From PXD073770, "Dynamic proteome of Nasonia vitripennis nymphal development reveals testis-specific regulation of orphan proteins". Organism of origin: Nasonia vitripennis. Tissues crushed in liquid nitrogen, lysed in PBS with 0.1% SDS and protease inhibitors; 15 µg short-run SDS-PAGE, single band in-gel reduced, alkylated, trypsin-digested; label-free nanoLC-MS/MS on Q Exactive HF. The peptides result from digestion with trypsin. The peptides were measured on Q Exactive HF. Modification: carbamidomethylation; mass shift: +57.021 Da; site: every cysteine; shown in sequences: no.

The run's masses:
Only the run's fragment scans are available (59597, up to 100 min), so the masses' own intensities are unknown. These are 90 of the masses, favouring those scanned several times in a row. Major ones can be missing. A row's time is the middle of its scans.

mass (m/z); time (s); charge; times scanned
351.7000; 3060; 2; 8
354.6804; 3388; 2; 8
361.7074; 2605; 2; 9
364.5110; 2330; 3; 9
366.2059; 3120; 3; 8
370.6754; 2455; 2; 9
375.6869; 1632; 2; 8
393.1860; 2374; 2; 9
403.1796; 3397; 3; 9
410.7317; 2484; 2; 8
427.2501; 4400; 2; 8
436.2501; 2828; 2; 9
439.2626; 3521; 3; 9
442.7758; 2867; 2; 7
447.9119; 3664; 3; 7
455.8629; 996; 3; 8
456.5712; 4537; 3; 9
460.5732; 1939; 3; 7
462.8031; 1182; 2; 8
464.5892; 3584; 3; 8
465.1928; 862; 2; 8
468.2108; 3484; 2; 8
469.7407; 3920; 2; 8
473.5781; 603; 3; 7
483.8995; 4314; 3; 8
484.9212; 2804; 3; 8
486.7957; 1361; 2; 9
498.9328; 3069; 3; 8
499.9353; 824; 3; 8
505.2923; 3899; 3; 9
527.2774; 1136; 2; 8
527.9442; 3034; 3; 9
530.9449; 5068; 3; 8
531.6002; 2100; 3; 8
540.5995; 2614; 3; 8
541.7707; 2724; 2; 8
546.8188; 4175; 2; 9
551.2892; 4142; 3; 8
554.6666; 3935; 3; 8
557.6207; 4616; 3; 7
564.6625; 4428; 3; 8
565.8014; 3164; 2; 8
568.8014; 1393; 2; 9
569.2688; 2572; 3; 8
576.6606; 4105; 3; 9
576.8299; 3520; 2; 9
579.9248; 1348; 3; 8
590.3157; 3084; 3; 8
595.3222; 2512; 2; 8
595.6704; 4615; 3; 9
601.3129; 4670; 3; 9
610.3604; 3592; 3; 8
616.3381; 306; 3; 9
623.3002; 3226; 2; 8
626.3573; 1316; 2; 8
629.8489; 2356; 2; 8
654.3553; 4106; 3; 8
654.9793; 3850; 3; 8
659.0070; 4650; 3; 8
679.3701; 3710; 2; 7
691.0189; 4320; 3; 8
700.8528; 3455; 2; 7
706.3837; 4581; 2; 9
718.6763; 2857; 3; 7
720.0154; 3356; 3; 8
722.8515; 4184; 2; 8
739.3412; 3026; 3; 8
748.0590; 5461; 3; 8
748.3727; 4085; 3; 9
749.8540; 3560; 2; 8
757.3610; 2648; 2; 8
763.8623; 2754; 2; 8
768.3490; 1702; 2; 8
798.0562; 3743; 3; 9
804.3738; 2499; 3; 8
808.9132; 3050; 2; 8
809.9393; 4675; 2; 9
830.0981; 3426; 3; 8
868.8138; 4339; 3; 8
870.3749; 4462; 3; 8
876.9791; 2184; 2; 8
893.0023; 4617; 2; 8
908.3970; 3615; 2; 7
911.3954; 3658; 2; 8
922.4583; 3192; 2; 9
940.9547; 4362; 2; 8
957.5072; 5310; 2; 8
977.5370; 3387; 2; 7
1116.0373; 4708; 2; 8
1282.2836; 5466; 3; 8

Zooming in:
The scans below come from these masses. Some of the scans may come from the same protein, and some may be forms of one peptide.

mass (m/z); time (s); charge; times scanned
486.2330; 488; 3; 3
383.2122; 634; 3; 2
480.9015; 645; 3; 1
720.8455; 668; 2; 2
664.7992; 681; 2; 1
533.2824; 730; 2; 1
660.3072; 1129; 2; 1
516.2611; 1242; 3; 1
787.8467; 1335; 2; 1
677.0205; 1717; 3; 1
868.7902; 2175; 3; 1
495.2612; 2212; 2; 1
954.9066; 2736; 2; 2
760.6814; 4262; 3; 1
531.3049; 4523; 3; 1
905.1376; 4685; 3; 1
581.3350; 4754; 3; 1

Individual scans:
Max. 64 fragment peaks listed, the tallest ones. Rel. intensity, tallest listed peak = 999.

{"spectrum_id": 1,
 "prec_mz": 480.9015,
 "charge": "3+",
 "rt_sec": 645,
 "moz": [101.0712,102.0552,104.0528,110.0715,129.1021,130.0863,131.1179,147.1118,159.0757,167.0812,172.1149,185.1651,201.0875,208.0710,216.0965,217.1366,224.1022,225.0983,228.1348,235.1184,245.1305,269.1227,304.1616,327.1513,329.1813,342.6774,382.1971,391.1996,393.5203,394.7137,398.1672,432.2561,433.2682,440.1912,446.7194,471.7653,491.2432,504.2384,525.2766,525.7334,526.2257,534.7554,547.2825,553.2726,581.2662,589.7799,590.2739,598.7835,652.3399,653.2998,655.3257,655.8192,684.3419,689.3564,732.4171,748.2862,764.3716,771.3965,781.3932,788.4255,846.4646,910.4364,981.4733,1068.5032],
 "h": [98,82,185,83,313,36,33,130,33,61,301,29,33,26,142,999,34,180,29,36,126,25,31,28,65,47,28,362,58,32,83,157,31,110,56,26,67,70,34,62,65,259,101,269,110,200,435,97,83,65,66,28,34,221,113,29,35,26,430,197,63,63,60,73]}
Putative peptide: MIQSAEPHDERK
Probability: 0.99
Alternatives: nothing close
Ions assigned: a2 217.1366, y10-NH3++ 590.2739, y6 781.3932, y6++ 391.1996, y1-H2O 129.1021, y9++ 534.7554, y10-H2O++ 589.7799, imm. M 104.0528, y3 432.2561, int QS 216.0965, y1 147.1118, b2 245.1305, y4 547.2825, imm. Q 101.0712, y10++ 598.7835, imm. H 110.0715, imm. E 102.0552, y9 1068.5032, y8++ 491.2432, y11++ 655.3257, int IQS 329.1813, y7 910.4364, y8 981.4733, y7-H2O++ 446.7194, y5++ 342.6774, int PH 235.1184, y1-NH3 130.0863, y6-NH3 764.3716, y5 684.3419, int AE 201.0875, int SA 159.0757, y6-H2O++ 382.1971
Looks chimeric with: SHTNIVVGKDNQK/3 at m/z 480.59, with b2 225.0983, b4 440.1912, y4 504.2384, b5 553.2726, b6 652.3399, y6 689.3564, y7 788.4255

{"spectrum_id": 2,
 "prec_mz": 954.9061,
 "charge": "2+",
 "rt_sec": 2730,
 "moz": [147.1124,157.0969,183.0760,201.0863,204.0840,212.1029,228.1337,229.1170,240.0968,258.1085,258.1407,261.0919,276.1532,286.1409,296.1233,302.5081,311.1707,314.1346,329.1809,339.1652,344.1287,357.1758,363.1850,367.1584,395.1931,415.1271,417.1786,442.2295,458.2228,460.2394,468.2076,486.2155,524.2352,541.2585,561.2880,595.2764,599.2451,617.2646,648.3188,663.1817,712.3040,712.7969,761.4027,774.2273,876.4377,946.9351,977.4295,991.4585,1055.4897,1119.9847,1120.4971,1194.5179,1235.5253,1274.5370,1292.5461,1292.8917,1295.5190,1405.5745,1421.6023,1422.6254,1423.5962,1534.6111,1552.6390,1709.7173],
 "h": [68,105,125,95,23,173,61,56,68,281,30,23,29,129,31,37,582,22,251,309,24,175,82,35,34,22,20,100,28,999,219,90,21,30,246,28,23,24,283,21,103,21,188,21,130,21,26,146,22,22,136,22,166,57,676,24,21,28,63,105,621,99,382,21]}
Putative peptide: EAGVEMGDEDDLSTPSEK
Probability: 0.99
Alternatives: nothing close
Ions assigned: y4 460.2394, y12 1292.5461, y13 1423.5962, y14 1552.6390, b4-H2O 339.1652, y6 648.3188, b3 258.1085, a4 329.1809, y5 561.2880, b5-H2O 468.2076, y7 761.4027, b4 357.1758, y11 1235.5253, y9 991.4585, y10 1120.4971, y8 876.4377, int GVE 286.1409, b2-H2O 183.0760, int GV 157.0969, y13++ 712.3040, y4-H2O 442.2295, y14-H2O 1534.6111, b2 201.0863, b5 486.2155, y3 363.1850, y1 147.1124, b3-H2O 240.0968, int AGV 228.1337, y12-H2O 1274.5370, int VE 229.1170, int PSE-H2O 296.1233, y2-H2O 258.1407, y2 276.1532, y13-H2O 1405.5745, a5 458.2228, b6 617.2646, int EM 261.0919, b6-H2O 599.2451, int PSE 314.1346, int GVEM 417.1786

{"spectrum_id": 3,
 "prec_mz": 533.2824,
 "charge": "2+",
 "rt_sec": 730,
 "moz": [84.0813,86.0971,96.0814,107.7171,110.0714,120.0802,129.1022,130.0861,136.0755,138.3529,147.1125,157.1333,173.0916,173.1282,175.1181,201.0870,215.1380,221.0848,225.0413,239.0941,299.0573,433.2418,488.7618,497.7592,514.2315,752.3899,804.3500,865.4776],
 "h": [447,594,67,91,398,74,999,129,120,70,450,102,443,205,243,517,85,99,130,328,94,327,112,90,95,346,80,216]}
Putative peptide: AEIEKNYAK
Probability: 0.98
Alternatives: nothing close
Ions assigned: y1-H2O 129.1022, imm. L/I 86.0971, b2 201.0870, y1 147.1125, imm. K-NH3 84.0813, a2 173.0916, y6 752.3899, y7++ 433.2418, y7 865.4776, y1-NH3 130.0861, imm. Y 136.0755, y8-H2O++ 488.7618, y8++ 497.7592

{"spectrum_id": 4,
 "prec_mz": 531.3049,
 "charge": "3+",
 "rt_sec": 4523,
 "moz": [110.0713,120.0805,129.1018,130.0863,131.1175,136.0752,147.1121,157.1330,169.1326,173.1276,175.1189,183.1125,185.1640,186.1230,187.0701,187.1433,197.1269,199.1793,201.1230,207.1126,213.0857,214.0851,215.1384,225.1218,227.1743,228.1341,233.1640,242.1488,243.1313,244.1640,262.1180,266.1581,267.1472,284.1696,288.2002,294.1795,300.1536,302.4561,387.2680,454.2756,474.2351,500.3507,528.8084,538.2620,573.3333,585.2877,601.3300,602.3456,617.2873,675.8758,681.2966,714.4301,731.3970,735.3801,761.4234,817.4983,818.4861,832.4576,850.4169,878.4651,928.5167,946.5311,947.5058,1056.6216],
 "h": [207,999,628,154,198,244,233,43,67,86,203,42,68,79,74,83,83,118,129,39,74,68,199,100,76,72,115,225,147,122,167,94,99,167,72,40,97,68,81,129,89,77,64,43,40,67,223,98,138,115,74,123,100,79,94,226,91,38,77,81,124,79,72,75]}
Putative peptide: LQFFKDVLFGIHK
Probability: 0.99
Alternatives: nothing close
Ions assigned: imm. F 120.0805, y1-H2O 129.1018, y1 147.1121, b2 242.1488, imm. H 110.0713, y2 284.1696, y1-NH3 130.0863, y4 454.2756, y8 928.5167, y6 714.4301, y11++ 675.8758, y12-NH3++ 731.3970, b2-NH3 225.1218, y2-NH3 267.1472, y10++ 602.3456, y2-H2O 266.1581, b7 878.4651, y9 1056.6216, y9++ 528.8084, int FFKD 538.2620

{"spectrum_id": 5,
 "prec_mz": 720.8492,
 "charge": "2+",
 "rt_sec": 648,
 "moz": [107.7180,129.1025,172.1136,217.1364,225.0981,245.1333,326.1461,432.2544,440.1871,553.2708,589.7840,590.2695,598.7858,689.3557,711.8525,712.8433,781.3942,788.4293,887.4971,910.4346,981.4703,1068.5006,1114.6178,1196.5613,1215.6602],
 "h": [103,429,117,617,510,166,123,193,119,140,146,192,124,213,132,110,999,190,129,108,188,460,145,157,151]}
Same neutral mass as scan 1, at another charge and at about the same time. The peaks in common include scan 1's b2, y3, y6, y7, y8, y9 and y10++.
Putative peptide: MIQSAEPHDERK
Probability: 0.99
Alternatives: nothing close
Ions assigned: y6 781.3942, a2 217.1364, y9 1068.5006, y1-H2O 129.1025, y3 432.2544, y10-NH3++ 590.2695, y8 981.4703, b2 245.1333, y10 1196.5613, y10-H2O++ 589.7840, y10++ 598.7858, y7 910.4346
Looks chimeric with: SHTNIVVGKDNQK/2 at m/z 720.38, with b2 225.0981, b3 326.1461, b4 440.1871, b5 553.2708, y6 689.3557, y8 887.4971, y10 1114.6178, y11 1215.6602

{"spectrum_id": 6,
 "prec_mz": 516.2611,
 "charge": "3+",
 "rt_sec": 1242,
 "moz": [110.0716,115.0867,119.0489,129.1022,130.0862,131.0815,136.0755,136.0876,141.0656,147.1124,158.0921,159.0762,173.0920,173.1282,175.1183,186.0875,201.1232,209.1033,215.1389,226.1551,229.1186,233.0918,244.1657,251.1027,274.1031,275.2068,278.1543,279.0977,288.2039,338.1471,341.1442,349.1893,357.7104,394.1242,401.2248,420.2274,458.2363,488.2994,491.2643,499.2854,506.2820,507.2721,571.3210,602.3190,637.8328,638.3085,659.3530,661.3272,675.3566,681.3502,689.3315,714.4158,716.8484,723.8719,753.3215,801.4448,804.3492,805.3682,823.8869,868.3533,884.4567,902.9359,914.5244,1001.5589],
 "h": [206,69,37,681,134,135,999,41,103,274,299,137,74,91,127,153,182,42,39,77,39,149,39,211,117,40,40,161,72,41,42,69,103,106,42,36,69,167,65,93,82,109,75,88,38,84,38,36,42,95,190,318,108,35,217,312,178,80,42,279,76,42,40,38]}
Putative peptide: NASADSSLSPDQVKK
Probability: 0.99
Alternatives: nothing close
Ions assigned: y1-H2O 129.1022, y6 714.4158, y7 801.4448, a2 158.0921, y1 147.1124, b2 186.0875, y1-NH3 130.0862, int SAD 274.1031, y6++ 357.7104, y13++ 681.3502, y11++ 602.3190, y7++ 401.2248, int PDQ 341.1442, y2 275.2068, y8 914.5244, y9 1001.5589, y12++ 637.8328
Looks chimeric with: YDDM(ox)AAAMK/2 at m/z 516.21, with y2 278.1543, b2 279.0977, y3 349.1893, b3 394.1242, y4 420.2274, y5 491.2643, y7 753.3215, y8 868.3533

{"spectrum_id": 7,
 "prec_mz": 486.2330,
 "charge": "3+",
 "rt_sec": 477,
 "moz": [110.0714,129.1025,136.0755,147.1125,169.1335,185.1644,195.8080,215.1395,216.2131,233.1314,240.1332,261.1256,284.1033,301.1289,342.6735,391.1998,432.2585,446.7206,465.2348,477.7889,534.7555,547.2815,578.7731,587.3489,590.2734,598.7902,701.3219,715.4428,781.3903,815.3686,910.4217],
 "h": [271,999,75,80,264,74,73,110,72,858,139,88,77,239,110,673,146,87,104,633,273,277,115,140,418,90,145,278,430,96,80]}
Compared with scan 5, the neutral mass is about 15.99 Da heavier. Recurring here: that scan's y3, y6 and y10++. Moved by the same mass: that scan's b2 to 261.1256.
Putative peptide: M(ox)IQSAEPHDERK
Probability: 0.99
Alternatives: nothing close
Ions assigned: y1-H2O 129.1025, a2 233.1314, y6++ 391.1998, y6 781.3903, y10-NH3++ 590.2734, y4 547.2815, y9++ 534.7555, imm. H 110.0714, y3 432.2585, y5++ 342.6735, y10++ 598.7902, b2 261.1256, y7-H2O++ 446.7206, y1 147.1125

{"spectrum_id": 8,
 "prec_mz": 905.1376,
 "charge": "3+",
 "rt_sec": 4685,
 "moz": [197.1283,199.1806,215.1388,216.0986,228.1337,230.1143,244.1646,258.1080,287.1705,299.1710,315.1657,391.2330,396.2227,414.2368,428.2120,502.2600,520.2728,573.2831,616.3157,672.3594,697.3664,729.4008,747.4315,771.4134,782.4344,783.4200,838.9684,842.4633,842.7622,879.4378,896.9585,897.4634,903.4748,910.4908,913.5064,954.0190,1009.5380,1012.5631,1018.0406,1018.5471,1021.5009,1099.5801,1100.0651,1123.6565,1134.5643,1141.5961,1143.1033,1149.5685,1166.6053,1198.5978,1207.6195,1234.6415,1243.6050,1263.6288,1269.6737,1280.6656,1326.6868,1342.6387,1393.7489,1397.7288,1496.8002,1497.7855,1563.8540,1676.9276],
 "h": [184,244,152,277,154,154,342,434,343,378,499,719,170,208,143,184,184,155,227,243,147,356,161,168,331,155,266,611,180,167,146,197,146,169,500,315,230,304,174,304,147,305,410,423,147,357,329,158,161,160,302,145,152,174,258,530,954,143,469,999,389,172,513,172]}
Putative peptide: GLQESYQTEIGIINQQYKVEPFK via the M+1 peak
Probability: 0.99
Alternatives: nothing close
Ions assigned: y3 391.2330, y10 1280.6656, y13 1563.8540, y11 1393.7489, b3 299.1710, y13++ 782.4344, y19++ 1143.1033, y16++ 954.0190, y18++ 1099.5801, y17++ isotope 1018.5471, y20++ 1207.6195, y14++ 838.9684, y17-NH3++ 1009.5380, y4-H2O 502.2600, y4 520.2728, y17++ 1018.0406, y10-NH3 1263.6288, y14 1676.9276, y7 910.4908, y9 1166.6053, y6 747.4315, y20-H2O++ 1198.5978, y11++ 697.3664, y19-NH3++ 1134.5643, b4 428.2120

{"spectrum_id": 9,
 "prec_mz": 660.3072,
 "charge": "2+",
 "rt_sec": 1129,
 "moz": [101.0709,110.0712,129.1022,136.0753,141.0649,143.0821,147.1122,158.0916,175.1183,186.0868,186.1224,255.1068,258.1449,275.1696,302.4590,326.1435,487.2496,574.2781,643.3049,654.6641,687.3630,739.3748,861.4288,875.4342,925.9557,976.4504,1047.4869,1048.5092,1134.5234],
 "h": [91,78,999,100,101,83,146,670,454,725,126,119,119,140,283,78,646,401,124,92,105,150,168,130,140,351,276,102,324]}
Putative peptide: NASADSSLSPDQK
Probability: 0.99
Alternatives: nothing close
Ions assigned: y1-H2O 129.1022, b2 186.0868, a2 158.0916, y4 487.2496, y5 574.2781, y9 976.4504, y11 1134.5234, y10 1047.4869, y8 861.4288, y1 147.1122, y2 275.1696, y2-NH3 258.1449, b3-H2O 255.1068, y6 687.3630, imm. Q 101.0709, b4-H2O 326.1435

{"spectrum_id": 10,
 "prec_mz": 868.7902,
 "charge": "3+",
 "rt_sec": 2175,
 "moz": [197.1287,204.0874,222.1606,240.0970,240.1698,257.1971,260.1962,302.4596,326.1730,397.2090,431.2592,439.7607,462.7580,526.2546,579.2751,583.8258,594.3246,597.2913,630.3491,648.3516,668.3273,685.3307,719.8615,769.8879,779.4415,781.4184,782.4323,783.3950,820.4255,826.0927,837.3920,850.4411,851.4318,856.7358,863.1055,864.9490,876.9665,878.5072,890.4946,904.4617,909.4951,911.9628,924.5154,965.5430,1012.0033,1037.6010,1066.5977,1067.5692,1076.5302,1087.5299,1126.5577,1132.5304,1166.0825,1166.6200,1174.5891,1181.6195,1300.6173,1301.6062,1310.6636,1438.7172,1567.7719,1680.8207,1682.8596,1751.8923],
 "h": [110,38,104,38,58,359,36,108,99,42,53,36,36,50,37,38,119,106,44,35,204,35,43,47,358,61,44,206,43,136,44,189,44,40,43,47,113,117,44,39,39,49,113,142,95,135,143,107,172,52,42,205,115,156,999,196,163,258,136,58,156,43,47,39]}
Putative peptide: KKPVEAEAAIEQEDTSVGKYGQVK
Probability: 0.99
Alternatives: nothing close
Ions assigned: y22++ 1174.5891, b2 257.1971, y7 779.4415, y22+++ 783.3950, y11 1181.6195, y20++ 1076.5302, b11 1166.6200, y14 1567.7719, y10 1066.5977, y9 965.5430, y23+++ 826.0927, y12 1310.6636, b10 1037.6010, y5 594.3246, y8 878.5072, y22-NH3++ 1166.0825, b9 924.5154, int PV 197.1287, int PVEAEA 597.2913, int PVE 326.1730, y19++ 1012.0033, b2-NH3 240.1698, y13 1438.7172, y4 431.2592, int PVEAE 526.2546, y17++ 911.9628, b14++ 769.8879, b7 782.4323, y13++ 719.8615, p-NH3+++ 863.1055, b15++ 820.4255, y15 1680.8207, int PVEA 397.2090, b17-H2O++ 904.4617, y16 1751.8923, b11++ 583.8258, b9++ 462.7580, y8++ 439.7607

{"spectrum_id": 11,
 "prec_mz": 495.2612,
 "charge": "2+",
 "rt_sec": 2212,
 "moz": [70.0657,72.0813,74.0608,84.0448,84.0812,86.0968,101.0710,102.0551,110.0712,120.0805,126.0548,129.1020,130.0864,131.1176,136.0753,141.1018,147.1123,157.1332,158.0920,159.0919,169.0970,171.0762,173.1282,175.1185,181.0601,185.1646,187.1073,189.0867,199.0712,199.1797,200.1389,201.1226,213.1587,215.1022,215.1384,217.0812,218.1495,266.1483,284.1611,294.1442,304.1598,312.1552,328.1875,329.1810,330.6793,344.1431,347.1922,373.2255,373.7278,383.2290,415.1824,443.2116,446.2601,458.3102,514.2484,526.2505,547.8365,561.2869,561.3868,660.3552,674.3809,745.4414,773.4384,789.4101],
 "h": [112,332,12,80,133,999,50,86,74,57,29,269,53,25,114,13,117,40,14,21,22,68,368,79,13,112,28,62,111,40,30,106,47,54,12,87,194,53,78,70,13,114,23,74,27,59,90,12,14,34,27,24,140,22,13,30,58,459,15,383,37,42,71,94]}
Putative peptide: ESIVDVEAK
Probability: 0.99
Alternatives: nothing close
Ions assigned: imm. L/I 86.0968, y5 561.2869, y6 660.3552, imm. V 72.0813, y1-H2O 129.1020, y2 218.1495, y4 446.2601, imm. K-NH3 84.0812, y1 147.1123, b3-H2O 312.1552, int IV-CO 185.1646, b2-H2O 199.0712, y2-NH3 201.1226, y3 347.1922, b2 217.0812, a1 102.0551, imm. E-H2O 84.0448, y3-H2O 329.1810, y7 773.4384, a2 189.0867, int DVE 344.1431, int VD 215.1022, y1-NH3 130.0864, int IV 213.1587, y2-H2O 200.1389, b5-H2O 526.2505, int VD-CO 187.1073, int DVEA 415.1824, y6++ 330.6793, int VDVE 443.2116, int IVD 328.1875

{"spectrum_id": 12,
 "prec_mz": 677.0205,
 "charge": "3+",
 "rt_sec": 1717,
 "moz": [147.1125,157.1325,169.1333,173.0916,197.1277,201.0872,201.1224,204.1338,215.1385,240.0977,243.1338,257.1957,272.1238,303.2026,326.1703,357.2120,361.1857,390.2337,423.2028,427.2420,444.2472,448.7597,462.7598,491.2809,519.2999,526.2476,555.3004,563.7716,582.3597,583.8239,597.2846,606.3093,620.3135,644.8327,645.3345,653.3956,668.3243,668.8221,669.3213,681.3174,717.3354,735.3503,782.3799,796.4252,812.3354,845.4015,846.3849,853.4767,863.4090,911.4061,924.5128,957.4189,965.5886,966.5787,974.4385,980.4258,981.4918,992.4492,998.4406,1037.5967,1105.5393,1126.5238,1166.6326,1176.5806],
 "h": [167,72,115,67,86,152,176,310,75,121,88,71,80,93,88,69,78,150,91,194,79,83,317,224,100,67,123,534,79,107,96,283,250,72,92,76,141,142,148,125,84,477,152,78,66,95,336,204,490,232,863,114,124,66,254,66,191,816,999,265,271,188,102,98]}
Compared with scan 10, the neutral mass is about 575.31 Da lighter. Shared peaks include scan 10's b2, b9, b9++, b10, b11 and b11++. Moved by the same mass: scan 10's y7 to 204.1338 (y2 here), y8 to 303.2026 (y3 here), y9 to 390.2337 (y4 here), y10 to 491.2809 (y5 here), y11 to 606.3093 (y6 here).
Putative peptide: KKPVEAEAAIEQEDTSVGK
Probability: 0.99
Alternatives: nothing close
Ions assigned: b9 924.5128, y9 992.4492, y8 863.4090, y7 735.3503, y8-NH3 846.3849, b9++ 462.7598, y2 204.1338, y6 606.3093, y10 1105.5393, b10 1037.5967, y9-H2O 974.4385, y5 491.2809, b8 853.4767, b8++ 427.2420, y1 147.1125, int EA 201.0872, y4 390.2337, int PV-CO 169.1333, b11++ 583.8239, b11 1166.6326, b10++ 519.2999, y11 1176.5806, int PVEAEA 597.2846, y8-H2O 845.4015, y3 303.2026, y8-H2O++ 423.2028, int PVE 326.1703, int IE 243.1338, int PV 197.1277, y7-H2O 717.3354, int AEA 272.1238, b5 582.3597, b6 653.3956, int IE-CO 215.1385, b2 257.1957, int EA-CO 173.0916, int PVEAE 526.2476
Looks chimeric with: DLKSETSGNFEK/2 at m/z 677.83, with b3 357.2120, b4 444.2472, y6 681.3174, y8 911.4061, y9 998.4406

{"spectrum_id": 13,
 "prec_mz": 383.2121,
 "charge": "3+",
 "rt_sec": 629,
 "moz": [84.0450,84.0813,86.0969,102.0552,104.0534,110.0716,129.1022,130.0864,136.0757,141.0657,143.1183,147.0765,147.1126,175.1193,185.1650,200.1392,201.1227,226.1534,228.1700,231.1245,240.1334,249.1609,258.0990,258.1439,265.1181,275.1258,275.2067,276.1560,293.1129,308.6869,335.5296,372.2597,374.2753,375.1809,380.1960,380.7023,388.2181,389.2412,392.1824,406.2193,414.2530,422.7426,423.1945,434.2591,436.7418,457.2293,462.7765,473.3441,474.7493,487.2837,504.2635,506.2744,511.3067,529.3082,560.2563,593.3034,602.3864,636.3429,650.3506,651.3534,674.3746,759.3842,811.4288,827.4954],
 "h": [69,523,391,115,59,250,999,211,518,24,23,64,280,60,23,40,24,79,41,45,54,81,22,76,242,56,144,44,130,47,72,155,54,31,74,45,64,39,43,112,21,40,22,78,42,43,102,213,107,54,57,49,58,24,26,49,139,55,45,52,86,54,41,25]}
Putative peptide: AKHHGIDIEK
Probability: 0.99
Alternatives: nothing close
Ions assigned: y1-H2O 129.1022, imm. K-NH3 84.0813, imm. L/I 86.0969, y1 147.1126, imm. H 110.0716, y1-NH3 130.0864, imm. E 102.0552, y7++ 406.2193, y8++ 474.7493, y6 674.3746, y2-H2O 258.1439, b7++ 380.1960, imm. E-H2O 84.0450, y4 504.2635, b7 759.3842, y2 276.1560, b4-NH3 457.2293, b8++ 436.7418, y7 811.4288, b2 200.1392, y3 389.2412

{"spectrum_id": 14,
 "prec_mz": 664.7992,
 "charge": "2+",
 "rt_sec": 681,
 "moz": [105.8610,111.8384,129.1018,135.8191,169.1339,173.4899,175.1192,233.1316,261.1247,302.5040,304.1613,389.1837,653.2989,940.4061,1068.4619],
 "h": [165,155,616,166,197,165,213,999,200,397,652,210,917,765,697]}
Against scan 7, the neutral mass is about 128.09 Da lighter. Shared peaks include scan 7's b2. Moved by the same mass: scan 7's y3 to 304.1613 (y2 here), y6 to 653.2989 (y5 here).
Putative peptide: M(ox)IQSAEPHDER
Probability: 0.99
Alternatives: nothing close
Ions assigned: a2 233.1316, y5 653.2989, y8 940.4061, y9 1068.4619, y2 304.1613, y1 175.1192, b3 389.1837, b2 261.1247

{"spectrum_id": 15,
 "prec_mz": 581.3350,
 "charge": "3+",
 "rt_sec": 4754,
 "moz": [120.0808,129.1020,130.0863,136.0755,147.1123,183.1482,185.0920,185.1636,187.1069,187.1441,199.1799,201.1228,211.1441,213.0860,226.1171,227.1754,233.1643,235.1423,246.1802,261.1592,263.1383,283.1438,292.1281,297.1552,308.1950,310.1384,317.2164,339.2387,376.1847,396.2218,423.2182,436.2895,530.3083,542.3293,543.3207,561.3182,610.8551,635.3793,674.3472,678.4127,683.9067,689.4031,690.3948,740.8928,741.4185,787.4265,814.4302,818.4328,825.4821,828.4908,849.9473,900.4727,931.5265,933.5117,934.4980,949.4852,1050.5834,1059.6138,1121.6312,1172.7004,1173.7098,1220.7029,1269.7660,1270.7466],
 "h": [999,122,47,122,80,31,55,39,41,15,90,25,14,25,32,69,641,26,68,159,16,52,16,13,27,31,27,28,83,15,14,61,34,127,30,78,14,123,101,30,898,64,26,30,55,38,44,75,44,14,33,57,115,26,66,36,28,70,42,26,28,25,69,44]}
Putative peptide: FLDPPLKLEFPQAVK
Probability: 0.99
Alternatives: nothing close
Ions assigned: imm. F 120.0808, y12++ 683.9067, a2 233.1643, b2 261.1592, y5 542.3293, y11++ 635.3793, y1-H2O 129.1020, y8 931.5265, b3 376.1847, y1 147.1123, y7 818.4328, y9 1059.6138, y11 1269.7660, y2 246.1802, y6 689.4031, int PPLK 436.2895, y13++ 741.4185, int DP-CO 185.0920, y1-NH3 130.0863, y9++ 530.3083, int PQ 226.1171, int PL-CO 183.1482, int DPP 310.1384, int PPLKLE 678.4127, y10 isotope 1173.7098, int PLK 339.2387, y3 317.2164, int PPL 308.1950, y10 1172.7004, int DP 213.0860, int PQAV 396.2218, int PL 211.1441, int PQA 297.1552

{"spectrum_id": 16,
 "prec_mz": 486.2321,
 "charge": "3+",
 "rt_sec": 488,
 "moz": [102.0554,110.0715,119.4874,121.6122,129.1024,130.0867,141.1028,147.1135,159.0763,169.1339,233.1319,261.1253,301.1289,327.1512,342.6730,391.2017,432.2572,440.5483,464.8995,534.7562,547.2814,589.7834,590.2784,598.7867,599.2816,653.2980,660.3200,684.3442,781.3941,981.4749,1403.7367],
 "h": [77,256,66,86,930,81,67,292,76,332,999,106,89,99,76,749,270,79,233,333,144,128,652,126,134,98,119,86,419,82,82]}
Same precursor as scan 7 and at about the same time. Shared peaks include that scan's y1, y3, y4, y5++, y6, y6++, y9++ and y10++.
Putative peptide: M(ox)IQSAEPHDERK
Probability: 0.99
Alternatives: nothing close
Ions assigned: a2 233.1319, y1-H2O 129.1024, y6++ 391.2017, y10-NH3++ 590.2784, y6 781.3941, y9++ 534.7562, y1 147.1135, y3 432.2572, imm. H 110.0715, p-CH4SO+++ 464.8995, y4 547.2814, y10-H2O++ 589.7834, y10++ 598.7867, b2 261.1253, y5 684.3442, y8 981.4749, y1-NH3 130.0867, imm. E 102.0554, int SA 159.0763, y5++ 342.6730

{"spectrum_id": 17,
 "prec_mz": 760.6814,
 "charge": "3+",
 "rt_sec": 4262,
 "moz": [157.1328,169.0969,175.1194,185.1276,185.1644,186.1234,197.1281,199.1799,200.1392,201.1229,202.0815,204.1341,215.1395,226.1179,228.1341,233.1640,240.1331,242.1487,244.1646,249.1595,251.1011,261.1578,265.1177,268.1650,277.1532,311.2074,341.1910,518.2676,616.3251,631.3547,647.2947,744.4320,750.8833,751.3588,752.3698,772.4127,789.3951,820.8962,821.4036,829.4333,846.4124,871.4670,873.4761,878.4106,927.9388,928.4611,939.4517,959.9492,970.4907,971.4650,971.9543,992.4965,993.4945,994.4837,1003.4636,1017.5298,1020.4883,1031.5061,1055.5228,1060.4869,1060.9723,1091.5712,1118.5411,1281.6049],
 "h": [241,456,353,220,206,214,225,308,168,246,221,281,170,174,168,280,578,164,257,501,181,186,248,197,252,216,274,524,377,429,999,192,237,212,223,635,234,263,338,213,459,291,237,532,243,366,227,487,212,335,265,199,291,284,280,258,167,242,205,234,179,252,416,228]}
Putative peptide: ASNSYDM(ox)FMRGEEIISGAQR via the M+2 peak
Probability: 0.50
Alternatives: ASNSYDMFM(ox)RGEEIISGAQR via the M+2 peak [0.45]
Ions assigned, taking the likeliest candidate: y15++ 878.4106, y5 518.2676, y16++ 959.9492, y15-CH4SO++ 846.4124, y6 631.3547, y1 175.1194, y14++ isotope 821.4036, y17-CH4SO++ 971.4650, y17++ 1003.4636, y14++ 820.8962, y16-CH4SO++ 927.9388, y8 873.4761, y18++ 1060.4869, y7 744.4320

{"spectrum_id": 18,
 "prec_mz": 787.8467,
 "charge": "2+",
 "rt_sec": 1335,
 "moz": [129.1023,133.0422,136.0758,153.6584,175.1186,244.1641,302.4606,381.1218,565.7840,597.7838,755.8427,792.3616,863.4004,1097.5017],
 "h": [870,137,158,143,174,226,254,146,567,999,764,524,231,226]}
Putative peptide: YGCPPHAGGGIGM(ox)ER
Probability: 0.90
Alternatives: nothing close
Ions assigned: y12++ 597.7838, p-CH4SO++ 755.8427, y12-CH4SO++ 565.7840, y8 792.3616, y9 863.4004, y11 1097.5017, y1 175.1186, imm. Y 136.0758, b3 381.1218, imm. C(cam) 133.0422

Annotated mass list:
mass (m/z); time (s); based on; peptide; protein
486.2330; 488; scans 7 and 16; M(ox)IQSAEPHDERK; Aspartate--tRNA ligase, cytoplasmic (A0A7M7G7E5)
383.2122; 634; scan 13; AKHHGIDIEK; Aspartate--tRNA ligase, cytoplasmic (A0A7M7G7E5)
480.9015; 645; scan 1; MIQSAEPHDERK; Aspartate--tRNA ligase, cytoplasmic (A0A7M7G7E5)
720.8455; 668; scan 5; MIQSAEPHDERK; Aspartate--tRNA ligase, cytoplasmic (A0A7M7G7E5)
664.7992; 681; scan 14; M(ox)IQSAEPHDER; Aspartate--tRNA ligase, cytoplasmic (A0A7M7G7E5)
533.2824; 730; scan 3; AEIEKNYAK; Protein kinase C and casein kinase substrate in neurons protein 2 (A0A7M7HB75)
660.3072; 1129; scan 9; NASADSSLSPDQK; Protein kinase C and casein kinase substrate in neurons protein 2 (A0A7M7HB75)
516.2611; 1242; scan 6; NASADSSLSPDQVKK; a variant or close relative of Protein kinase C and casein kinase substrate in neurons protein 2 (A0A7M7HB75)
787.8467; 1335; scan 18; YGCPPHAGGGIGM(ox)ER; Aspartate--tRNA ligase, cytoplasmic (A0A7M7G7E5)
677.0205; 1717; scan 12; KKPVEAEAAIEQEDTSVGK; Aspartate--tRNA ligase, cytoplasmic (A0A7M7G7E5)
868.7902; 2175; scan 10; KKPVEAEAAIEQEDTSVGKYGQVK; Aspartate--tRNA ligase, cytoplasmic (A0A7M7G7E5)
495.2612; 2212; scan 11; ESIVDVEAK; Aspartate--tRNA ligase, cytoplasmic (A0A7M7G7E5)
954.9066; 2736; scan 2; EAGVEMGDEDDLSTPSEK; Aspartate--tRNA ligase, cytoplasmic (A0A7M7G7E5)
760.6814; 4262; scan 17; ASNSYDM(ox)FMRGEEIISGAQR via the M+2 peak (site uncertain); Aspartate--tRNA ligase, cytoplasmic (A0A7M7G7E5)
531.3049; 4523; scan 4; LQFFKDVLFGIHK; Protein kinase C and casein kinase substrate in neurons protein 2 (A0A7M7HB75)
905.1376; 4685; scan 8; GLQESYQTEIGIINQQYKVEPFK via the M+1 peak; Aspartate--tRNA ligase, cytoplasmic (A0A7M7G7E5)
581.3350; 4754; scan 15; FLDPPLKLEFPQAVK; Aspartate--tRNA ligase, cytoplasmic (A0A7M7G7E5)

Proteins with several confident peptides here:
- Scans 1, 2, 5, 7, 8, 10, 11, 12, 13, 14, 15, 16, 17 and 18: 11 peptides of Aspartate--tRNA ligase, cytoplasmic (100122479, A0A7M7G7E5). These scans cover residues 34-69, 136-144, 342-379, 383-400, 438-457, 468-477 and 487-501 of its 527 residues.
- Scans 3, 4, 6 and 9: 4 peptides of Protein kinase C and casein kinase substrate in neurons protein 2 (100121912, A0A7M7HB75) or of its close relatives.